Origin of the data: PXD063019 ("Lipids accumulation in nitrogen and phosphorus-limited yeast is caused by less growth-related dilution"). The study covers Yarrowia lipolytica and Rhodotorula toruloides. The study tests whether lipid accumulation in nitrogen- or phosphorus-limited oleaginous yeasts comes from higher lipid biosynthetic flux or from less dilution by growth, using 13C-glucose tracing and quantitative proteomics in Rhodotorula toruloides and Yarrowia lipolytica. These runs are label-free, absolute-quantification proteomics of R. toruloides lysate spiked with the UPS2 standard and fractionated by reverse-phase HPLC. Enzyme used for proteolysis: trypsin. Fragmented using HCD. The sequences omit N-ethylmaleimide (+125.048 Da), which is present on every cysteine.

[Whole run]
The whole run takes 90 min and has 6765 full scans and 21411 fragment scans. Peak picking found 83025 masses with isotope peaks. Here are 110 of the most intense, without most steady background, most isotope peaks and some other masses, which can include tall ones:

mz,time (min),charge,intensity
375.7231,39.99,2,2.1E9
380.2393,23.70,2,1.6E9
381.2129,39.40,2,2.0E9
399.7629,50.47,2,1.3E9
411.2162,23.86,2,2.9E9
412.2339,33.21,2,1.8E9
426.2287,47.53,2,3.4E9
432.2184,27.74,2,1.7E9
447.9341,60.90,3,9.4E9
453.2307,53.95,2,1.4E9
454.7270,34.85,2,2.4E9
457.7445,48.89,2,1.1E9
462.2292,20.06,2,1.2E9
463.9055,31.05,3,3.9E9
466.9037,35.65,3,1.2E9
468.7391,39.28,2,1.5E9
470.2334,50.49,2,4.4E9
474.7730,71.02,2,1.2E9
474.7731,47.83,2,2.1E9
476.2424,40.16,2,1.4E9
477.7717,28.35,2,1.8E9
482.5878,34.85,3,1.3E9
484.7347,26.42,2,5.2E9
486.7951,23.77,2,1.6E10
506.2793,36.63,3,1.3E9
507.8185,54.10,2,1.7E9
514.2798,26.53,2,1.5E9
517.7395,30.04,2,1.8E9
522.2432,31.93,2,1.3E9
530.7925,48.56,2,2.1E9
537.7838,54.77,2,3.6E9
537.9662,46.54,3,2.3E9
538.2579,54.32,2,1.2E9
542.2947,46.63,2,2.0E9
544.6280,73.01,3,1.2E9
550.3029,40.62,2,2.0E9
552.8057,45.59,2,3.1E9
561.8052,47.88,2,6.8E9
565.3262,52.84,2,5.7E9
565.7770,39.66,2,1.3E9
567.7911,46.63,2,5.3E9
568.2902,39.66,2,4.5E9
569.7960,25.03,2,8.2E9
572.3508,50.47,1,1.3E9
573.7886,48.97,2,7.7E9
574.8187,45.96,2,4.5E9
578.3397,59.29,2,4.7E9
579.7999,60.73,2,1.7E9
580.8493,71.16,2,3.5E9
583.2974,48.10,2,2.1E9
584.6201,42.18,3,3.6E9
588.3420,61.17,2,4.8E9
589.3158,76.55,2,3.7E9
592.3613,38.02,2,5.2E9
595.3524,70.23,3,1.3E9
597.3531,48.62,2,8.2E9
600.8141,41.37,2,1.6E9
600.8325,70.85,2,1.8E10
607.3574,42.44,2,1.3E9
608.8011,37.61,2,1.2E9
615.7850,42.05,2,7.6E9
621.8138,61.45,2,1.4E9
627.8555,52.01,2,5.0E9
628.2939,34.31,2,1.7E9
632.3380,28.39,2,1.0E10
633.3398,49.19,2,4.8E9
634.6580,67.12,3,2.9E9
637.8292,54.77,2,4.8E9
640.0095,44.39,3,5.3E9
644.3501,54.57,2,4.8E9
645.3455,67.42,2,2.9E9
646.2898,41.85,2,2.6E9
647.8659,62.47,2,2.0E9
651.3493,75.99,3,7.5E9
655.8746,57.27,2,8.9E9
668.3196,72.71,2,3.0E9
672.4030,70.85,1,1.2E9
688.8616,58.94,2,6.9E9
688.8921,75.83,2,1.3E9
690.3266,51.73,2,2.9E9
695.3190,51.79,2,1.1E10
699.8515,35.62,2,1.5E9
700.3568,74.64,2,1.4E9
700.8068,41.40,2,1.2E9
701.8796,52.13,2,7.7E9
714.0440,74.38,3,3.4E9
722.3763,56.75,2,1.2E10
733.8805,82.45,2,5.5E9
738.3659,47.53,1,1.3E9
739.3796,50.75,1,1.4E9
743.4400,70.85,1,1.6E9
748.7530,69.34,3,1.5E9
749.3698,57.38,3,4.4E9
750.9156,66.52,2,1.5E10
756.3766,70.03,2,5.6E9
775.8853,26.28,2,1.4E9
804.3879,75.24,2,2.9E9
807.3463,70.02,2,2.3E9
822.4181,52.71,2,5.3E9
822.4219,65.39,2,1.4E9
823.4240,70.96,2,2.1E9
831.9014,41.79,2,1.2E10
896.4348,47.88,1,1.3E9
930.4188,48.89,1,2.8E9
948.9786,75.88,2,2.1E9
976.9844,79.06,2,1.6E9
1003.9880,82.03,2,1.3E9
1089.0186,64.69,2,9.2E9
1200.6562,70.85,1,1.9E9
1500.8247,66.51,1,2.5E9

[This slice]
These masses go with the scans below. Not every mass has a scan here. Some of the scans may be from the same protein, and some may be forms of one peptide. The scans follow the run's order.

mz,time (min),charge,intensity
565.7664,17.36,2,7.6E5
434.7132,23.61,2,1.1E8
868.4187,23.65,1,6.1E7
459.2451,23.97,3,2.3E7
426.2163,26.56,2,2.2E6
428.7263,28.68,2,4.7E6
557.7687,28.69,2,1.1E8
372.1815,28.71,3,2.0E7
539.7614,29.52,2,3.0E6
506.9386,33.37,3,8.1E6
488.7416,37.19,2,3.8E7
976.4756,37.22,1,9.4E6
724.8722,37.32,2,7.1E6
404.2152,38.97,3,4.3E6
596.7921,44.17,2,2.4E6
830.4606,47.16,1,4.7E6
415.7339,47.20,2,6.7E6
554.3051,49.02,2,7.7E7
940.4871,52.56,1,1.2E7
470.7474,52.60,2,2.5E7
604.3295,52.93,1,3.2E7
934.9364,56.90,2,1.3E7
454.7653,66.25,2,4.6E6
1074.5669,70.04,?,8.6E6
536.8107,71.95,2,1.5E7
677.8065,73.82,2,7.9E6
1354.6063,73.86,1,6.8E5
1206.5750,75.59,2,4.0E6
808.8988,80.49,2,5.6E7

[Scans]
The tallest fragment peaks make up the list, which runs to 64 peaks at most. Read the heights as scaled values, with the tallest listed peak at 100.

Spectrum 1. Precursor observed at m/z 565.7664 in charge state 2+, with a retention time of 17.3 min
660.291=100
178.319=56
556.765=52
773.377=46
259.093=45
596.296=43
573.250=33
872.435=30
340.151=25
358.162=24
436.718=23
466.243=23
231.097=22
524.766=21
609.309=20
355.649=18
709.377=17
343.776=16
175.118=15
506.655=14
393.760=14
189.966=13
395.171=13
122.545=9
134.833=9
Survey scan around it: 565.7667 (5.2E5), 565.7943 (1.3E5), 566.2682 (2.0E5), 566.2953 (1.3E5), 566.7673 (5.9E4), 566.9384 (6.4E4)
Top hit: EEVLSGM(ox)GHR [99%]
Protein: Citrate synthase (FGENESH: predicted gene_1.159, A0A0K3C642)
Annotation: 175.118 [y1], 231.097 [a2], 259.093 [b2], 340.151 [b3-H2O], 358.162 [b3], 436.718 [y8²⁺], 556.765 [precursor-H2O²⁺], 573.250 [y5], 660.291 [y6], 709.377 [y7-CH4SO], 773.377 [y7], 872.435 [y8]

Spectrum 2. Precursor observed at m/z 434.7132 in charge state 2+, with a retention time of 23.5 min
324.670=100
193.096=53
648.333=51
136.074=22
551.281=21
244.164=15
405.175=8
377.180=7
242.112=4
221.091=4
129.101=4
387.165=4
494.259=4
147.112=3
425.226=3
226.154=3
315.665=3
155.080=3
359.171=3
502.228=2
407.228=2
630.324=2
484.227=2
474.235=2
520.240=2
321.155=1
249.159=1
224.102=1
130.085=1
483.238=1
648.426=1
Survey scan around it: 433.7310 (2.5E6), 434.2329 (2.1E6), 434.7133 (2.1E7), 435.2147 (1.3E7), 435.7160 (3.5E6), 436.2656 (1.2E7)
Top hit: GYPGSYPK [98%]
Protein: Aminoimidazole ribonucleotide synthetase (FGENESH: predicted gene_5.449, A0A0K3CDP7)
Annotation: 129.101 [y1-H2O], 130.085 [y1-NH3], 136.074 [imm. Y], 147.112 [y1], 155.080 [int PG], 193.096 [a2], 221.091 [b2], 224.102 [int PGS-H2O], 226.154 [y2-H2O], 242.112 [int PGS], 244.164 [y2], 315.665 [y6-H2O²⁺], 324.670 [y6²⁺], 405.175 [int YPGS], 407.228 [y3], 494.259 [y4], 502.228 [int PGSYP], 551.281 [y5], 630.324 [y6-H2O], 648.333 [y6]

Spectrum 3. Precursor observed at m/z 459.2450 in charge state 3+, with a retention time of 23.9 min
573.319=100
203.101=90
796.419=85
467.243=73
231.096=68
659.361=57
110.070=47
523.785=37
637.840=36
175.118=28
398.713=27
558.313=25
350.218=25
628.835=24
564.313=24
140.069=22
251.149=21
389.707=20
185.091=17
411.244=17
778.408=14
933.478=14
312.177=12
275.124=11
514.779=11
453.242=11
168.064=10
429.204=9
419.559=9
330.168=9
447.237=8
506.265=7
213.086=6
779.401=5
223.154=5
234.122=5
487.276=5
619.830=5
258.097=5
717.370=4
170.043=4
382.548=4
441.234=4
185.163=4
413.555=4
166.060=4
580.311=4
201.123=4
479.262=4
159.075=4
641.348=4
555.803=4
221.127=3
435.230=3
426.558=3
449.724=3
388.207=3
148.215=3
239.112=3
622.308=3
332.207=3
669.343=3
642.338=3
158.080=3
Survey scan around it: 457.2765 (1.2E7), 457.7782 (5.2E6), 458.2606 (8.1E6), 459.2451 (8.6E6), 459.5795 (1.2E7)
Top hit: TEVLHHTFVHR [99%]
Protein: Citrate synthase (FGENESH: predicted gene_1.159, A0A0K3C642)
Annotation: 110.070 [imm. H], 175.118 [y1], 203.101 [a2], 213.086 [b2-H2O], 223.154 [int LH-CO], 231.096 [b2], 239.112 [int HT], 251.149 [int LH], 275.124 [int HH], 312.177 [y2], 330.168 [b3], 350.218 [int VLH], 382.548 [y9³⁺], 388.207 [int LHH], 389.707 [y6-H2O²⁺], 398.713 [y6²⁺], 411.244 [y3], 453.242 [precursor-H2O³⁺], 467.243 [y7²⁺], 479.262 [int EVLH], 487.276 [int VLHH], 514.779 [y8-H2O²⁺], 523.785 [y8²⁺], 558.313 [y4], 564.313 [y9-H2O²⁺], 573.319 [y9²⁺], 580.311 [b5], 628.835 [y10-H2O²⁺], 637.840 [y10²⁺], 641.348 [y5-H2O], 642.338 [y5-NH3], 659.361 [y5], 717.370 [b6], 778.408 [y6-H2O], 796.419 [y6], 933.478 [y7]

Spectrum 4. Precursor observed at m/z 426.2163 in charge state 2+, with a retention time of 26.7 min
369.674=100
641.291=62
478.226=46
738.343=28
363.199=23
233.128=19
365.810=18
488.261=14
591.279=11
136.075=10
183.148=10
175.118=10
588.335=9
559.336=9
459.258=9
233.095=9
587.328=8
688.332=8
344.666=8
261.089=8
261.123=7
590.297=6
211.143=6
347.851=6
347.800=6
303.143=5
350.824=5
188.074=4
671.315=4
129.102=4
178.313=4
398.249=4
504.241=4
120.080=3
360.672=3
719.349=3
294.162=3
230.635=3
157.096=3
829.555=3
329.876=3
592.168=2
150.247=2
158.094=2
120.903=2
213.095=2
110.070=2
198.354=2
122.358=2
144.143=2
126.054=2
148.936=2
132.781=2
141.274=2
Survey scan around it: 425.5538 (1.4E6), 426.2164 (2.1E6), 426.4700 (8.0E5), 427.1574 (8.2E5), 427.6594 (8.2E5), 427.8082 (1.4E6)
Top hit: LPYDTSR [98%]
Protein: Aminoimidazole ribonucleotide synthetase (FGENESH: predicted gene_5.449, A0A0K3CDP7)
Annotation: 136.075 [imm. Y], 158.094 [y1-NH3], 175.118 [y1], 183.148 [a2], 211.143 [b2], 233.128 [int PY-CO], 261.123 [int PY], 360.672 [y6-H2O²⁺], 363.199 [y3], 369.674 [y6²⁺], 478.226 [y4], 641.291 [y5], 738.343 [y6]

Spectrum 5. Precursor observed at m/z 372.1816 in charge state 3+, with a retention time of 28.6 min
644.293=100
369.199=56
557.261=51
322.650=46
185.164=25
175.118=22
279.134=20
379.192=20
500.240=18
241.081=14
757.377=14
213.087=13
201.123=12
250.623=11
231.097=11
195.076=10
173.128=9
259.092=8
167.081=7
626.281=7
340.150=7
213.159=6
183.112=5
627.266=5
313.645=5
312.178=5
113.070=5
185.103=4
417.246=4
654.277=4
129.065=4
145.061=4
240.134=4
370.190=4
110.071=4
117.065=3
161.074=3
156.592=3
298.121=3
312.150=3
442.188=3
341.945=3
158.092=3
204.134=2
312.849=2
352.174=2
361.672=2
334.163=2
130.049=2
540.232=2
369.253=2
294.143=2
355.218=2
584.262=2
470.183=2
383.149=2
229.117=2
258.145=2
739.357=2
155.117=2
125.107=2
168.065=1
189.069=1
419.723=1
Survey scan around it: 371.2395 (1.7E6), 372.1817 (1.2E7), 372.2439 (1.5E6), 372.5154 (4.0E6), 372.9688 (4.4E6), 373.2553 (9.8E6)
Relative to scan 1, this peptide measures about 16.00 Da lighter. The peaks in common include that scan's b2 and y1. Shifted by that mass: scan 1's y5 to 557.261, y6 to 644.293, y7 to 757.377.
Top hit: EEVLSGMGHR [99%]
Protein: Citrate synthase (FGENESH: predicted gene_1.159, A0A0K3C642)
Annotation: 110.071 [imm. H], 117.065 [int SG-CO], 145.061 [int SG], 156.592 [y2²⁺], 158.092 [y1-NH3], 161.074 [int GM-CO], 173.128 [int LS-CO], 175.118 [y1], 183.112 [int LS-H2O], 185.103 [y3²⁺], 185.164 [int VL-CO], 189.069 [int GM], 201.123 [int LS], 213.159 [int VL], 229.117 [int EV], 231.097 [a2], 240.134 [int LSG-H2O], 241.081 [b2-H2O], 250.623 [y4²⁺], 258.145 [int LSG], 259.092 [b2], 279.134 [y5²⁺], 312.178 [y2], 313.645 [y6-H2O²⁺], 322.650 [y6²⁺], 340.150 [b3-H2O], 352.174 [y3-NH3], 369.199 [y3], 370.190 [y7-H2O²⁺], 379.192 [y7²⁺], 383.149 [int GMGH], 419.723 [y8-H2O²⁺], 500.240 [y4], 540.232 [y5-NH3], 557.261 [y5], 626.281 [y6-H2O], 627.266 [y6-NH3], 644.293 [y6], 757.377 [y7]

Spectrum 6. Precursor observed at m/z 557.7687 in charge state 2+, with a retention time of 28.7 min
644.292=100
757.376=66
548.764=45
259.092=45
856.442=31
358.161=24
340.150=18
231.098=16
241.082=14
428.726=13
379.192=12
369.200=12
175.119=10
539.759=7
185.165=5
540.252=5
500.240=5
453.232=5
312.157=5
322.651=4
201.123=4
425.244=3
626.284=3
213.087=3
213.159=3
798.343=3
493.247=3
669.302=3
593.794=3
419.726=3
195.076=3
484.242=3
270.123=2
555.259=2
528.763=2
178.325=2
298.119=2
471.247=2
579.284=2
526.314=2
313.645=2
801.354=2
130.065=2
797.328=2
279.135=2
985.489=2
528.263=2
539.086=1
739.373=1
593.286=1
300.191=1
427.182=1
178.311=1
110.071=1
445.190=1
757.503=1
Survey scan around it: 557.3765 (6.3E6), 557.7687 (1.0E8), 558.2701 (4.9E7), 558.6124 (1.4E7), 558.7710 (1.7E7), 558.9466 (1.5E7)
The same neutral mass as scan 5, in a different charge state and at about the same time. Recurring here: scan 5's y1, y3, y4, y5²⁺, y6, y6²⁺, y7 and y7²⁺.
Top hit: EEVLSGMGHR [99%]
Protein: Citrate synthase (FGENESH: predicted gene_1.159, A0A0K3C642)
Annotation: 110.071 [imm. H], 175.119 [y1], 185.165 [int VL-CO], 201.123 [int LS], 213.159 [int VL], 231.098 [a2], 241.082 [b2-H2O], 259.092 [b2], 279.135 [y5²⁺], 300.191 [int VLS], 313.645 [y6-H2O²⁺], 322.651 [y6²⁺], 340.150 [b3-H2O], 358.161 [b3], 369.200 [y3], 379.192 [y7²⁺], 428.726 [y8²⁺], 453.232 [b4-H2O], 471.247 [b4], 484.242 [y9-H2O²⁺], 493.247 [y9²⁺], 500.240 [y4], 548.764 [precursor-H2O²⁺], 626.284 [y6-H2O], 644.292 [y6], 739.373 [y7-H2O], 757.376 [y7], 856.442 [y8], 985.489 [y9]

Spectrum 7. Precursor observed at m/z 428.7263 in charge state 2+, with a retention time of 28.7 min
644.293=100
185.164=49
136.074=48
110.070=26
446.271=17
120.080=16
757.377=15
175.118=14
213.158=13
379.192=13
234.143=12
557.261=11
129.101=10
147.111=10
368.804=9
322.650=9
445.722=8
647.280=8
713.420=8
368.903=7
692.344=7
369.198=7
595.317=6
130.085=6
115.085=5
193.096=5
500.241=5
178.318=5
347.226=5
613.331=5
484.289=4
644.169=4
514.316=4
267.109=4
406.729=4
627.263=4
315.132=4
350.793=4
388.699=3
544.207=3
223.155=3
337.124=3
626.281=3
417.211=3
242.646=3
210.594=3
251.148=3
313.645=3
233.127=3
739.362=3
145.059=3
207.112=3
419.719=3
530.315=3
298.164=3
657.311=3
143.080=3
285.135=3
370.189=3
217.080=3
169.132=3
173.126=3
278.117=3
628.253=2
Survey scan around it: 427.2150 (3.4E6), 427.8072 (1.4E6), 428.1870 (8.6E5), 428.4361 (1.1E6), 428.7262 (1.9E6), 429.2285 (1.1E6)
Relative to scan 6, this peptide measures about 258.08 Da lighter. The two peak together, so the shorter may have broken off the longer in the ion source. Recurring here: that scan's y1, y3, y4, y6, y6²⁺, y7 and y7²⁺. Moved by the same mass: scan 6's b4 to 213.158 (b2 here).
Top hit: VLSGMGHR [99%]
Protein: Citrate synthase (FGENESH: predicted gene_1.159, A0A0K3C642)
Annotation: 110.070 [imm. H], 145.059 [int SG], 175.118 [y1], 185.164 [a2], 213.158 [b2], 313.645 [y6-H2O²⁺], 322.650 [y6²⁺], 369.198 [y3], 370.189 [y7-H2O²⁺], 379.192 [y7²⁺], 419.719 [precursor-H2O²⁺], 500.241 [y4], 557.261 [y5], 626.281 [y6-H2O], 627.263 [y6-NH3], 644.293 [y6], 739.362 [y7-H2O], 757.377 [y7]

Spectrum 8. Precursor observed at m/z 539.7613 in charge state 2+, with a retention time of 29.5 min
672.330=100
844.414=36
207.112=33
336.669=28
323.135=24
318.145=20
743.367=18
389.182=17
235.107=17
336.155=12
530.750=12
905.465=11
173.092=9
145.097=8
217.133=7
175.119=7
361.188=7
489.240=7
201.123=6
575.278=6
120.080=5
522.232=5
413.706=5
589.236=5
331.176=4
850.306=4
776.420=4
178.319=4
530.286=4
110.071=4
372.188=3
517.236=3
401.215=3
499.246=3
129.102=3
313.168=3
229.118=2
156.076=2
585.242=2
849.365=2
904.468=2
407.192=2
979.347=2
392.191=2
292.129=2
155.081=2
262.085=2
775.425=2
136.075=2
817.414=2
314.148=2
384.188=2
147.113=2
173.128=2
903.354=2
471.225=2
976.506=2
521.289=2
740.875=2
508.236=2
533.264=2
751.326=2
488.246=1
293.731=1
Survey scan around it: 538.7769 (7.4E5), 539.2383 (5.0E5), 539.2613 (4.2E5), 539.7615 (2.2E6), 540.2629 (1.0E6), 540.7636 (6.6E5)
Top hit: SFTAPSSPER [99%]
Protein: hydroxyacid-oxoacid transhydrogenase (Rt10032_c07g3046, A0A511KF75)
Annotation: 120.080 [imm. F], 145.097 [int TA-CO], 155.081 [int TA-H2O], 173.092 [int TA], 175.119 [y1], 207.112 [a2], 235.107 [b2], 318.145 [b3-H2O], 336.155 [b3], 336.669 [y6²⁺], 372.188 [y7²⁺], 384.188 [y3-NH3], 389.182 [b4-H2O], 401.215 [y3], 407.192 [b4], 413.706 [y8-H2O²⁺], 488.246 [y4], 575.278 [y5], 672.330 [y6], 743.367 [y7], 844.414 [y8]

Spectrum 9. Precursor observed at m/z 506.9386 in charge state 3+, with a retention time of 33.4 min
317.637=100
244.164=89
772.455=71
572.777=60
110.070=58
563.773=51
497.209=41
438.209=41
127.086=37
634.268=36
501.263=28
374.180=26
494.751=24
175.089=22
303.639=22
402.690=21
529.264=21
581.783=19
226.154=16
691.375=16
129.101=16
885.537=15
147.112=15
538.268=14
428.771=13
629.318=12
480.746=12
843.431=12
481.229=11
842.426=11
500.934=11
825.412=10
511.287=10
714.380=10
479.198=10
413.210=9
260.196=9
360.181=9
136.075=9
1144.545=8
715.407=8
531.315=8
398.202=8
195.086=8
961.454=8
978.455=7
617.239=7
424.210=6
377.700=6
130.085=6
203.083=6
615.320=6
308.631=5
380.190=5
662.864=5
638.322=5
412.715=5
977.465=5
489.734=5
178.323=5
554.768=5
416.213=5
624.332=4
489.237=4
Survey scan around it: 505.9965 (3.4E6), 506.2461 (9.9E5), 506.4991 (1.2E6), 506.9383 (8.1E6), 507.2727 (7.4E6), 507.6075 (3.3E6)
Top hit: HGTSNHLGAISSIPK [99%]
Protein: BY PROTMAP: gi|472587037|gb|EMS24536.1| pseudouridine synthase [Rhodosporidium toruloides NP11] (FGENESH: predicted gene_2.358, A0A0K3C8Y5)
Annotation: 110.070 [imm. H], 129.101 [y1-H2O], 130.085 [y1-NH3], 147.112 [y1], 195.086 [b2], 226.154 [y2-H2O], 244.164 [y2], 308.631 [b6-H2O²⁺], 317.637 [b6²⁺], 374.180 [b7²⁺], 402.690 [b8²⁺], 438.209 [b9²⁺], 479.198 [b5-H2O], 494.751 [b10²⁺], 497.209 [b5], 500.934 [precursor-H2O³⁺], 501.263 [precursor-NH3³⁺], 529.264 [b11-H2O²⁺], 531.315 [y5], 538.268 [b11²⁺], 572.777 [b12-H2O²⁺], 581.783 [b12²⁺], 617.239 [b6-NH3], 629.318 [b13-H2O²⁺], 634.268 [b6], 638.322 [b13²⁺], 662.864 [y13²⁺], 691.375 [y14²⁺], 772.455 [y8], 885.537 [y9], 1144.545 [b12-H2O]

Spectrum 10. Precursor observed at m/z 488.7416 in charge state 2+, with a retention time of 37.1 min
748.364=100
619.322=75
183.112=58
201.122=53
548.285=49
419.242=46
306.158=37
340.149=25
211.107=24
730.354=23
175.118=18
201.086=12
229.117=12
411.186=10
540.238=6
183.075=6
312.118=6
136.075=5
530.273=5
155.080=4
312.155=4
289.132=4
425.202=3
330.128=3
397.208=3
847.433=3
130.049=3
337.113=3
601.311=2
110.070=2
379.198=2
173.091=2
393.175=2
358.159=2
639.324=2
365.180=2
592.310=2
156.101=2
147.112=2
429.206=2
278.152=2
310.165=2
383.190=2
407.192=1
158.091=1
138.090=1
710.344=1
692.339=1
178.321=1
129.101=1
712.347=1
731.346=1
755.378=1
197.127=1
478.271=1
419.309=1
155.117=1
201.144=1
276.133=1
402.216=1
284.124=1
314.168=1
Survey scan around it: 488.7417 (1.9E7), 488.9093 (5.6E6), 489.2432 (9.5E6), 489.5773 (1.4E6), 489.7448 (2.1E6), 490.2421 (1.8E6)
Top hit: EVEAEIMR [99%]
Protein: Aminoimidazole ribonucleotide synthetase (FGENESH: predicted gene_5.449, A0A0K3CDP7)
Annotation: 158.091 [y1-NH3], 173.091 [int EA-CO], 175.118 [y1], 183.075 [int EA-H2O], 201.086 [int EA], 201.122 [a2], 211.107 [b2-H2O], 229.117 [b2], 289.132 [y2-NH3], 306.158 [y2], 310.165 [y5²⁺], 312.118 [int EAE-H2O], 314.168 [int AEI], 330.128 [int EAE], 340.149 [b3-H2O], 358.159 [b3], 402.216 [y3-NH3], 411.186 [b4-H2O], 419.242 [y3], 530.273 [y4-H2O], 548.285 [y4], 601.311 [y5-H2O], 619.322 [y5], 730.354 [y6-H2O], 748.364 [y6], 847.433 [y7]

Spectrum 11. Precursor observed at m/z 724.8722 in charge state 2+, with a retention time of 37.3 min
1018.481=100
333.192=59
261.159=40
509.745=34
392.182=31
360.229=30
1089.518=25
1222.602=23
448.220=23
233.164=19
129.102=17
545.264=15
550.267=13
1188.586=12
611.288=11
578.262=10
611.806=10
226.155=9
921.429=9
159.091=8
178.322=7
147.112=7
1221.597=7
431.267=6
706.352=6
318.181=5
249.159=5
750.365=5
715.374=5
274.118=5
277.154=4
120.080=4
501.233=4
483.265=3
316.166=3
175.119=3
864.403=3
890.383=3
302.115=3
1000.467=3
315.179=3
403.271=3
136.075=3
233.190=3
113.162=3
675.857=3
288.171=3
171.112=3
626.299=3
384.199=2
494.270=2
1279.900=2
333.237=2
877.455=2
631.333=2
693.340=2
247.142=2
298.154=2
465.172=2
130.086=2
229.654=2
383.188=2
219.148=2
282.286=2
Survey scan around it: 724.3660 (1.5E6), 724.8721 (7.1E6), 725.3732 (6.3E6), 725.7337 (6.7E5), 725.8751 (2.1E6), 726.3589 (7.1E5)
Top hit: IFVAPGNGGTTTGEK [99%]
Protein: Aminoimidazole ribonucleotide synthetase (FGENESH: predicted gene_5.449, A0A0K3CDP7)
Annotation: 120.080 [imm. F], 129.102 [y1-H2O], 130.086 [y1-NH3], 147.112 [y1], 171.112 [int VA], 233.164 [a2], 261.159 [b2], 318.181 [int FVA], 360.229 [b3], 403.271 [a4], 431.267 [b4], 501.233 [y11-NH3²⁺], 509.745 [y11²⁺], 545.264 [y12²⁺], 693.340 [y7], 750.365 [y8], 864.403 [y9], 921.429 [y10], 1000.467 [y11-H2O], 1018.481 [y11], 1089.518 [y12], 1188.586 [y13]

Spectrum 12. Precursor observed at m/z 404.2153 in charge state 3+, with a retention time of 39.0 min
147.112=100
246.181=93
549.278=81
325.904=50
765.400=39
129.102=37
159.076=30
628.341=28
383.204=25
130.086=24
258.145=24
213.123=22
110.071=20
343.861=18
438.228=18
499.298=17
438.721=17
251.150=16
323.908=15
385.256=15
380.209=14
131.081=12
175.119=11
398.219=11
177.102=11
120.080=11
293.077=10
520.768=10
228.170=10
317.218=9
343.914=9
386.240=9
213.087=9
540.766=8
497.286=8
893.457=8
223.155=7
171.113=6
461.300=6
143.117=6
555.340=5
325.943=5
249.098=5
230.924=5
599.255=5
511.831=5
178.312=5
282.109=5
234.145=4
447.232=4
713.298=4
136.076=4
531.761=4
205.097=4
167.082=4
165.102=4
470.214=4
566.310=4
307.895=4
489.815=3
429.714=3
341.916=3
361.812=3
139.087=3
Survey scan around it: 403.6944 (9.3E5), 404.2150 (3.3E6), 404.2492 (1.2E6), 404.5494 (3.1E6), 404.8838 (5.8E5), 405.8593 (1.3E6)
Top hit: IGFQHENPLR [99%]
Protein: Putative N6-adenine methyltransferase-domain containing protein (FGENESH: predicted gene_10.313, A0A0K3CMB5)
Annotation: 110.071 [imm. H], 120.080 [imm. F], 143.117 [a2], 171.113 [b2], 175.119 [y1], 383.204 [y6²⁺], 385.256 [y3], 438.228 [y7-H2O²⁺], 438.721 [y7-NH3²⁺], 447.232 [y7²⁺], 470.214 [int GFQH], 499.298 [y4], 520.768 [y8²⁺], 540.766 [y9-NH3²⁺], 549.278 [y9²⁺], 628.341 [y5], 765.400 [y6], 893.457 [y7]

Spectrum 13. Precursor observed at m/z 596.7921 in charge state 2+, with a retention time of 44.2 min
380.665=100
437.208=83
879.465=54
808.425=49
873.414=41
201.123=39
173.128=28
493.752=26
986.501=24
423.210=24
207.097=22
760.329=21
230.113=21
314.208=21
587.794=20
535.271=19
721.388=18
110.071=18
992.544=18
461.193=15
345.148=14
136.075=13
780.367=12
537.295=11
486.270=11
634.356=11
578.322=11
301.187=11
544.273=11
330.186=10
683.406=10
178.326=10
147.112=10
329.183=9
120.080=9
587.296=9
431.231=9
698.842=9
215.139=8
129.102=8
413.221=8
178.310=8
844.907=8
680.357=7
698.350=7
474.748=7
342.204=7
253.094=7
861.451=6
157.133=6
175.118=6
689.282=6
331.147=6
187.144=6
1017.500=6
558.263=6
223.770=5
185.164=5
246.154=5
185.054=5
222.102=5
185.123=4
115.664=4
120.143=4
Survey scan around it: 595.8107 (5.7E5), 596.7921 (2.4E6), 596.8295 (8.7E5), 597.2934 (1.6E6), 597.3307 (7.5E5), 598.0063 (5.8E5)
Top hit: HDAHPMAILTS [99%]
Protein: Citrate synthase (FGENESH: predicted gene_1.159, A0A0K3C642)
Annotation: 110.071 [imm. H], 187.144 [int LT-CO], 207.097 [y2], 215.139 [int LT], 253.094 [b2], 345.148 [b6²⁺], 380.665 [b7²⁺], 413.221 [int PMAI], 437.208 [b8²⁺], 461.193 [b4], 493.752 [b9²⁺], 535.271 [b10-H2O²⁺], 544.273 [b10²⁺], 587.794 [precursor-H2O²⁺], 689.282 [b6], 760.329 [b7], 873.414 [b8], 986.501 [b9]

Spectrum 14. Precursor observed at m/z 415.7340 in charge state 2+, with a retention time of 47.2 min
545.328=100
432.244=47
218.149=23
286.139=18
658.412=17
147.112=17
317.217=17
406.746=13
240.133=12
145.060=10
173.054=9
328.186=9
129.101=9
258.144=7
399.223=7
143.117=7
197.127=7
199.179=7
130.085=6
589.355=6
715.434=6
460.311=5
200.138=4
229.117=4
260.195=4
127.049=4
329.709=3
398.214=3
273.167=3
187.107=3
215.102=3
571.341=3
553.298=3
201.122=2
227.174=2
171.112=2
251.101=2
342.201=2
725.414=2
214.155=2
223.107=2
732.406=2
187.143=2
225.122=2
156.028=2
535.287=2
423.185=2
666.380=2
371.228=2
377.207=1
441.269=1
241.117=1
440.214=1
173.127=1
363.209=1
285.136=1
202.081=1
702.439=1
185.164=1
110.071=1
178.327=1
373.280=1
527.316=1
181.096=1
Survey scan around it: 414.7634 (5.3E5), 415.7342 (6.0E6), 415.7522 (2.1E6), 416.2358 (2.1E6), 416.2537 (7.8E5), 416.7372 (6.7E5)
Top hit: DGLIDVAK [99%]
Protein: RHTO0S07e02498g1_1 (RHTO0S_07e02498g, A0A061AYB0)
Annotation: 129.101 [y1-H2O], 130.085 [y1-NH3], 143.117 [int GL-CO], 145.060 [a2], 147.112 [y1], 171.112 [int GL], 173.054 [b2], 187.107 [int DV-CO], 199.179 [int LI-CO], 200.138 [y2-H2O], 201.122 [y2-NH3], 215.102 [int DV], 218.149 [y2], 227.174 [int LI], 229.117 [int ID], 258.144 [a3], 273.167 [y5²⁺], 286.139 [b3], 317.217 [y3], 328.186 [int IDV], 329.709 [y6²⁺], 342.201 [int LID], 371.228 [a4], 399.223 [b4], 432.244 [y4], 441.269 [int LIDV], 527.316 [y5-H2O], 545.328 [y5], 658.412 [y6], 715.434 [y7]

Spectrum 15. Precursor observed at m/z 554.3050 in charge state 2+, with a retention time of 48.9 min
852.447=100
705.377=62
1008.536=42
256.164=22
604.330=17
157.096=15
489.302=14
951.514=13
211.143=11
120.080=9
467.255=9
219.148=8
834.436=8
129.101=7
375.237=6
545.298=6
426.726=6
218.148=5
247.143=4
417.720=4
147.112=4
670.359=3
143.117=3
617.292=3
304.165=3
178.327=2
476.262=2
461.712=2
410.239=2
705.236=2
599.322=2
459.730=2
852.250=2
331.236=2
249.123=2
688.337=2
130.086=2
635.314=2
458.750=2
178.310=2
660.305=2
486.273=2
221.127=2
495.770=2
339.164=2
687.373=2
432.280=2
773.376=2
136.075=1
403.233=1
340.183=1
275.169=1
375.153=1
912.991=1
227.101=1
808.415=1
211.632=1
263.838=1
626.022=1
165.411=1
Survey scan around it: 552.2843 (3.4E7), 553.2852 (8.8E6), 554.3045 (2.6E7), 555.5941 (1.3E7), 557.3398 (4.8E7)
Top hit: VGVFTDGTIAK [99%]
Protein: hydroxyacid-oxoacid transhydrogenase (Rt10032_c07g3046, A0A511KF75)
Annotation: 120.080 [imm. F], 129.101 [a2], 130.086 [y1-NH3], 147.112 [y1], 157.096 [b2], 218.148 [y2], 219.148 [int VF-CO], 221.127 [int FT-CO], 247.143 [int VF], 249.123 [int FT], 256.164 [b3], 304.165 [int GVF], 331.236 [y3], 375.153 [int TDGT], 375.237 [a4], 403.233 [b4], 417.720 [y8-H2O²⁺], 426.726 [y8²⁺], 432.280 [y4], 467.255 [y9-H2O²⁺], 476.262 [y9²⁺], 486.273 [b5-H2O], 489.302 [y5], 495.770 [y10-H2O²⁺], 545.298 [precursor-H2O²⁺], 604.330 [y6], 687.373 [y7-H2O], 705.377 [y7], 834.436 [y8-H2O], 852.447 [y8], 951.514 [y9], 1008.536 [y10]

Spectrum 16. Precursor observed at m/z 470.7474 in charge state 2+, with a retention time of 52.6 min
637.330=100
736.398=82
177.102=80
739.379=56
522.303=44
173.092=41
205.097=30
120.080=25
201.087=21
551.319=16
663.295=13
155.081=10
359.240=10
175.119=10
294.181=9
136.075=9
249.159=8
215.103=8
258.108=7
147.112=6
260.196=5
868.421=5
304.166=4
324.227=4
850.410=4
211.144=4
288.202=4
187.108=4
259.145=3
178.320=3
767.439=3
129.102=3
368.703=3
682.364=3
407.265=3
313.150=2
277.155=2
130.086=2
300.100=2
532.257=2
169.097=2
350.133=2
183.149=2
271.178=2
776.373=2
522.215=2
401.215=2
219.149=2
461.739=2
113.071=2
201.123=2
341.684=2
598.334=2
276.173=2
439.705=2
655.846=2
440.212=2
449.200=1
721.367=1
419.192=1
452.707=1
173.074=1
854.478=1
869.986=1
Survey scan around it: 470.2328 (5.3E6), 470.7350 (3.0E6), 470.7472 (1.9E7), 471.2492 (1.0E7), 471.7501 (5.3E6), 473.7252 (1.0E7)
Top hit: GFVDYAIR [99%]
Protein: BY PROTMAP: gi|472587037|gb|EMS24536.1| pseudouridine synthase [Rhodosporidium toruloides NP11] (FGENESH: predicted gene_2.358, A0A0K3C8Y5)
Annotation: 120.080 [imm. F], 136.075 [imm. Y], 175.119 [y1], 177.102 [a2], 187.108 [int VD-CO], 205.097 [b2], 215.103 [int VD], 271.178 [y2-NH3], 276.173 [a3], 288.202 [y2], 304.166 [b3], 350.133 [int DYA], 359.240 [y3], 368.703 [y6²⁺], 419.192 [b4], 449.200 [int VDYA], 461.739 [precursor-H2O²⁺], 522.303 [y4], 637.330 [y5], 736.398 [y6]
Probably mixed in: AEGMGSLFK/2 at m/z 470.23, with 147.112 [y1], 201.087 [b2], 258.108 [b3], 294.181 [y2], 407.265 [y3], 551.319 [y5], 682.364 [y6], 739.379 [y7], 868.421 [y8]

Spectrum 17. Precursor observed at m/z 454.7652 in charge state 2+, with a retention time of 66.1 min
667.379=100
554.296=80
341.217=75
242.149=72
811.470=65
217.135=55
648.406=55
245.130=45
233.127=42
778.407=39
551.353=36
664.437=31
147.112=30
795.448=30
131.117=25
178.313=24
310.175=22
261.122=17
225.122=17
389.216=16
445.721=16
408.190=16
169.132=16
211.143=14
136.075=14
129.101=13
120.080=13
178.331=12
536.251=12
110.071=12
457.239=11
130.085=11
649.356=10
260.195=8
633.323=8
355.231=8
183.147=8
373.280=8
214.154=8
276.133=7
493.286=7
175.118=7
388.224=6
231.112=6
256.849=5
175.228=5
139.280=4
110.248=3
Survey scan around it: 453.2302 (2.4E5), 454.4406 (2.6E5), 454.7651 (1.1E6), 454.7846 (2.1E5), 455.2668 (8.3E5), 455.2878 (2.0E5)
Top hit: LQLPFYK [99%]
Protein: Atypical/TAF1 protein kinase (FGENESH: predicted gene_1.38, A0A0K3C6A7)
Annotation: 120.080 [imm. F], 129.101 [y1-H2O], 130.085 [y1-NH3], 136.075 [imm. Y], 147.112 [y1], 214.154 [a2], 225.122 [b2-NH3], 242.149 [b2], 310.175 [y2], 355.231 [b3], 408.190 [int PFY], 457.239 [y3], 554.296 [y4], 667.379 [y5], 778.407 [y6-NH3]

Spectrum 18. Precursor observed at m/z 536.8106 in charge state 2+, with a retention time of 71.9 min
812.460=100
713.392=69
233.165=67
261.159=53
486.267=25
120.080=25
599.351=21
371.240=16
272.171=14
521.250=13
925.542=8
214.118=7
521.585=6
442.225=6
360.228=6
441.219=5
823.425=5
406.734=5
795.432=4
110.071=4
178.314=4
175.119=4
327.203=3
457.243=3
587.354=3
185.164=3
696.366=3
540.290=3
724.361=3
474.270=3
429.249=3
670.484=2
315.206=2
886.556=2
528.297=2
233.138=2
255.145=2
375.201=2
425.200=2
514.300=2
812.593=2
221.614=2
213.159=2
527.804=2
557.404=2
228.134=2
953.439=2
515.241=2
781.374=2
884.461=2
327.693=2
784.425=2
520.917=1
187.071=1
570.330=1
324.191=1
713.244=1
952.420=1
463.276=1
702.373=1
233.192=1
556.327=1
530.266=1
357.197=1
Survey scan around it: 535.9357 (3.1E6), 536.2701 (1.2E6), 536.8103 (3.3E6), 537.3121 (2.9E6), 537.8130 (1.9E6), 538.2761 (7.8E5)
Top hit: FLVNLDVPR [99%]
Protein: hydroxyacid-oxoacid transhydrogenase (Rt10032_c07g3046, A0A511KF75)
Annotation: 120.080 [imm. F], 175.119 [y1], 185.164 [int LV-CO], 213.159 [int LV], 214.118 [int VN], 228.134 [int NL], 233.165 [a2], 255.145 [y2-NH3], 261.159 [b2], 272.171 [y2], 327.203 [int LVN], 357.197 [y6²⁺], 360.228 [b3], 371.240 [y3], 406.734 [y7²⁺], 457.243 [b4-NH3], 463.276 [y8²⁺], 474.270 [b4], 486.267 [y4], 527.804 [precursor-H2O²⁺], 528.297 [precursor-NH3²⁺], 570.330 [b5-NH3], 587.354 [b5], 599.351 [y5], 696.366 [y6-NH3], 713.392 [y6], 784.425 [b7-NH3], 795.432 [y7-NH3], 812.460 [y7], 925.542 [y8]

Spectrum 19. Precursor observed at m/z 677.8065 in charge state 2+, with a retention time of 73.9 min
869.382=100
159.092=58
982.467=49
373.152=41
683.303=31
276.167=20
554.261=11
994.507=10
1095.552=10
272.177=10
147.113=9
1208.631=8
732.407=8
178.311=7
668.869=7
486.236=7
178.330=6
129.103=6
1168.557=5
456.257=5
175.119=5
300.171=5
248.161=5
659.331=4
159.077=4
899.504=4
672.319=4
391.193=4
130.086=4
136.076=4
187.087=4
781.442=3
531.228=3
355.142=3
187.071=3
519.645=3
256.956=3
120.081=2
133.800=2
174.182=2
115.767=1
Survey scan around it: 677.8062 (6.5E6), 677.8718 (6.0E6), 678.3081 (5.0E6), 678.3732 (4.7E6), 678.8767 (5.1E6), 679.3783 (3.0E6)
Top hit: DAWLWEYDTR [99%]
Protein: Putative N6-adenine methyltransferase-domain containing protein (FGENESH: predicted gene_10.313, A0A0K3CMB5)
Annotation: 136.076 [imm. Y], 159.077 [a2], 159.092 [imm. W], 175.119 [y1], 187.071 [b2], 272.177 [int WL-CO], 276.167 [y2], 300.171 [int WL], 355.142 [b3-H2O], 373.152 [b3], 391.193 [y3], 486.236 [b4], 554.261 [y4], 672.319 [b5], 683.303 [y5], 869.382 [y6], 982.467 [y7], 1168.557 [y8]

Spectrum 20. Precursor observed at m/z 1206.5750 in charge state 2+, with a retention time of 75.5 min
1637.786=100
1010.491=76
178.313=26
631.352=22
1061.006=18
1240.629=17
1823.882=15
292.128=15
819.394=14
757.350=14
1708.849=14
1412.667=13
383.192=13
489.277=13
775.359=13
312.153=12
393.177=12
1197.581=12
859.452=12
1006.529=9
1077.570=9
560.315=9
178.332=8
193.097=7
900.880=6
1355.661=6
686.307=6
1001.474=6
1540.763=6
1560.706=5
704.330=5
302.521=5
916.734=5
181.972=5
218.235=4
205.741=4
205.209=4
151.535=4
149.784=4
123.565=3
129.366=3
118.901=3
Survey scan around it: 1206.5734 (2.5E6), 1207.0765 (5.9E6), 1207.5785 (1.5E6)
Top hit: GYATPVDAPQGDYAFEVAASNLR [99%]
Protein: hydroxyacid-oxoacid transhydrogenase (Rt10032_c07g3046, A0A511KF75)
Annotation: 193.097 [a2], 292.128 [b3], 312.153 [int PVD], 383.192 [int PVDA], 393.177 [b4], 489.277 [y4], 560.315 [y5], 631.352 [y6], 686.307 [b7-H2O], 704.330 [b7], 757.350 [b8-H2O], 775.359 [b8], 819.394 [y15²⁺], 859.452 [y8], 1001.474 [y19-H2O²⁺], 1006.529 [y9], 1010.491 [y19²⁺], 1061.006 [y20²⁺], 1077.570 [y10], 1197.581 [precursor-H2O²⁺], 1240.629 [y11], 1355.661 [y12], 1412.667 [y13], 1637.786 [y15], 1708.849 [y16]

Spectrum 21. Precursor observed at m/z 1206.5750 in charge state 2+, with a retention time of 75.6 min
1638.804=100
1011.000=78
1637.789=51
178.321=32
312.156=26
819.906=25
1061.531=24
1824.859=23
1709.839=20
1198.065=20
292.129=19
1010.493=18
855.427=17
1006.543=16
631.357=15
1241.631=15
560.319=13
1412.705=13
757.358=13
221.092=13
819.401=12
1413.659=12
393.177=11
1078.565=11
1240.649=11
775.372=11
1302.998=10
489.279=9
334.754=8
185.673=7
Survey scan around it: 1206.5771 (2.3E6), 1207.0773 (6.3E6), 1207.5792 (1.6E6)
The same precursor as scan 20 and at about the same time. Recurring here: scan 20's y4, y5, y6, y9, y11, y15, y15²⁺ and y19²⁺.
Top hit: GYATPVDAPQGDYAFEVAASNLR [90%]
Protein: hydroxyacid-oxoacid transhydrogenase (Rt10032_c07g3046, A0A511KF75)
Annotation: 221.092 [b2], 292.129 [b3], 312.156 [int PVD], 393.177 [b4], 489.279 [y4], 560.319 [y5], 631.357 [y6], 757.358 [b8-H2O], 775.372 [b8], 819.401 [y15²⁺], 1006.543 [y9], 1010.493 [y19²⁺], 1198.065 [precursor-NH3²⁺], 1240.649 [y11], 1412.705 [y13], 1637.789 [y15], 1638.804 [y15 isotope]

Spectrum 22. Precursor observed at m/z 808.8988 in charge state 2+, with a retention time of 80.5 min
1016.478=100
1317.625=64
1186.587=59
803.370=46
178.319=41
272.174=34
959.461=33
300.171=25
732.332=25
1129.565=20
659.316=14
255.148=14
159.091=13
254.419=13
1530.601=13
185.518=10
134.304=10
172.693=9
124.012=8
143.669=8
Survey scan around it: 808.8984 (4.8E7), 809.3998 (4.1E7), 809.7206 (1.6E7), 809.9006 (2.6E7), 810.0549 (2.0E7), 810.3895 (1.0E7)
Top hit: WLMGLGGVAPEEMAR [99%]
Protein: Aminoimidazole ribonucleotide synthetase (FGENESH: predicted gene_5.449, A0A0K3CDP7)
Annotation: 159.091 [imm. W], 272.174 [a2], 300.171 [b2], 659.316 [y13²⁺], 732.332 [y6], 803.370 [y7], 959.461 [y9], 1016.478 [y10], 1129.565 [y11], 1186.587 [y12], 1317.625 [y13]

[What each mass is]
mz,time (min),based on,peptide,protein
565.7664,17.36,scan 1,EEVLSGM(ox)GHR,Citrate synthase (A0A0K3C642)
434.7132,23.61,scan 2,GYPGSYPK,Aminoimidazole ribonucleotide synthetase (A0A0K3CDP7)
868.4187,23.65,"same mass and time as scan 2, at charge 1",GYPGSYPK,Aminoimidazole ribonucleotide synthetase (A0A0K3CDP7)
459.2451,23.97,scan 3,TEVLHHTFVHR,Citrate synthase (A0A0K3C642)
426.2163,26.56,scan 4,LPYDTSR,Aminoimidazole ribonucleotide synthetase (A0A0K3CDP7)
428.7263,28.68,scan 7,VLSGMGHR,Citrate synthase (A0A0K3C642)
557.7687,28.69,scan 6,EEVLSGMGHR,Citrate synthase (A0A0K3C642)
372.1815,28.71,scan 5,EEVLSGMGHR,Citrate synthase (A0A0K3C642)
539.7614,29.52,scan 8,SFTAPSSPER,hydroxyacid-oxoacid transhydrogenase (A0A511KF75)
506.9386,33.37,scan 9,HGTSNHLGAISSIPK,BY PROTMAP: gi|472587037|gb|EMS24536.1| pseudouridine synthase [Rhodosporidium toruloides NP11] (A0A0K3C8Y5)
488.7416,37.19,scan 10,EVEAEIMR,Aminoimidazole ribonucleotide synthetase (A0A0K3CDP7)
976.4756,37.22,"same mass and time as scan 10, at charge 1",EVEAEIMR,Aminoimidazole ribonucleotide synthetase (A0A0K3CDP7)
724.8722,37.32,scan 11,IFVAPGNGGTTTGEK,Aminoimidazole ribonucleotide synthetase (A0A0K3CDP7)
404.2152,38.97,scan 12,IGFQHENPLR,Putative N6-adenine methyltransferase-domain containing protein (A0A0K3CMB5)
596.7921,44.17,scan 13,HDAHPMAILTS,Citrate synthase (A0A0K3C642)
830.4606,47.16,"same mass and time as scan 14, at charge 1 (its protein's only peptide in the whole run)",DGLIDVAK,RHTO0S07e02498g1_1 (A0A061AYB0) (rests on one peptide)
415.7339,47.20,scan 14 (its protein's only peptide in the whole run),DGLIDVAK,RHTO0S07e02498g1_1 (A0A061AYB0) (rests on one peptide)
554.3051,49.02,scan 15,VGVFTDGTIAK,hydroxyacid-oxoacid transhydrogenase (A0A511KF75)
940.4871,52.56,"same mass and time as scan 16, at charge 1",GFVDYAIR,BY PROTMAP: gi|472587037|gb|EMS24536.1| pseudouridine synthase [Rhodosporidium toruloides NP11] (A0A0K3C8Y5)
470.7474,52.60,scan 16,GFVDYAIR,BY PROTMAP: gi|472587037|gb|EMS24536.1| pseudouridine synthase [Rhodosporidium toruloides NP11] (A0A0K3C8Y5)
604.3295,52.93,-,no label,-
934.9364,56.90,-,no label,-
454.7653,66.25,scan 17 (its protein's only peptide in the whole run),LQLPFYK,Atypical/TAF1 protein kinase (A0A0K3C6A7) (rests on one peptide)
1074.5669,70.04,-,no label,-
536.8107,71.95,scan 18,FLVNLDVPR,hydroxyacid-oxoacid transhydrogenase (A0A511KF75)
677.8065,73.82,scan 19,DAWLWEYDTR,Putative N6-adenine methyltransferase-domain containing protein (A0A0K3CMB5)
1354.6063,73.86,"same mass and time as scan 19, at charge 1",DAWLWEYDTR,Putative N6-adenine methyltransferase-domain containing protein (A0A0K3CMB5)
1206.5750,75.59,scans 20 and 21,GYATPVDAPQGDYAFEVAASNLR,hydroxyacid-oxoacid transhydrogenase (A0A511KF75)
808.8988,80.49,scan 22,WLMGLGGVAPEEMAR,Aminoimidazole ribonucleotide synthetase (A0A0K3CDP7)

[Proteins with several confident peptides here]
- Scans 1, 3, 5, 6, 7 and 13: 4 peptides of Citrate synthase (FGENESH: predicted gene_1.159, A0A0K3C642). These scans cover residues 125-135, 146-156 and 327-336 of its 488 residues.
- Scans 2, 4, 10, 11 and 22: 5 peptides of Aminoimidazole ribonucleotide synthetase (FGENESH: predicted gene_5.449, A0A0K3CDP7). These scans cover residues 40-54, 254-261, 353-360, 652-658 and 724-738 of its 796 residues.
- Scans 8, 15, 18, 20 and 21: 4 peptides of hydroxyacid-oxoacid transhydrogenase (Rt10032_c07g3046, A0A511KF75). These scans cover residues 76-98, 119-129, 416-425 and 466-474 of its 525 residues.
- Scans 9 and 16: 2 peptides of BY PROTMAP: gi|472587037|gb|EMS24536.1| pseudouridine synthase [Rhodosporidium toruloides NP11] (FGENESH: predicted gene_2.358, A0A0K3C8Y5). These scans cover residues 391-398 and 528-542 of its 812 residues.
- Scans 12 and 19: 2 peptides of Putative N6-adenine methyltransferase-domain containing protein (FGENESH: predicted gene_10.313, A0A0K3CMB5). These scans cover residues 124-143 of its 265 residues.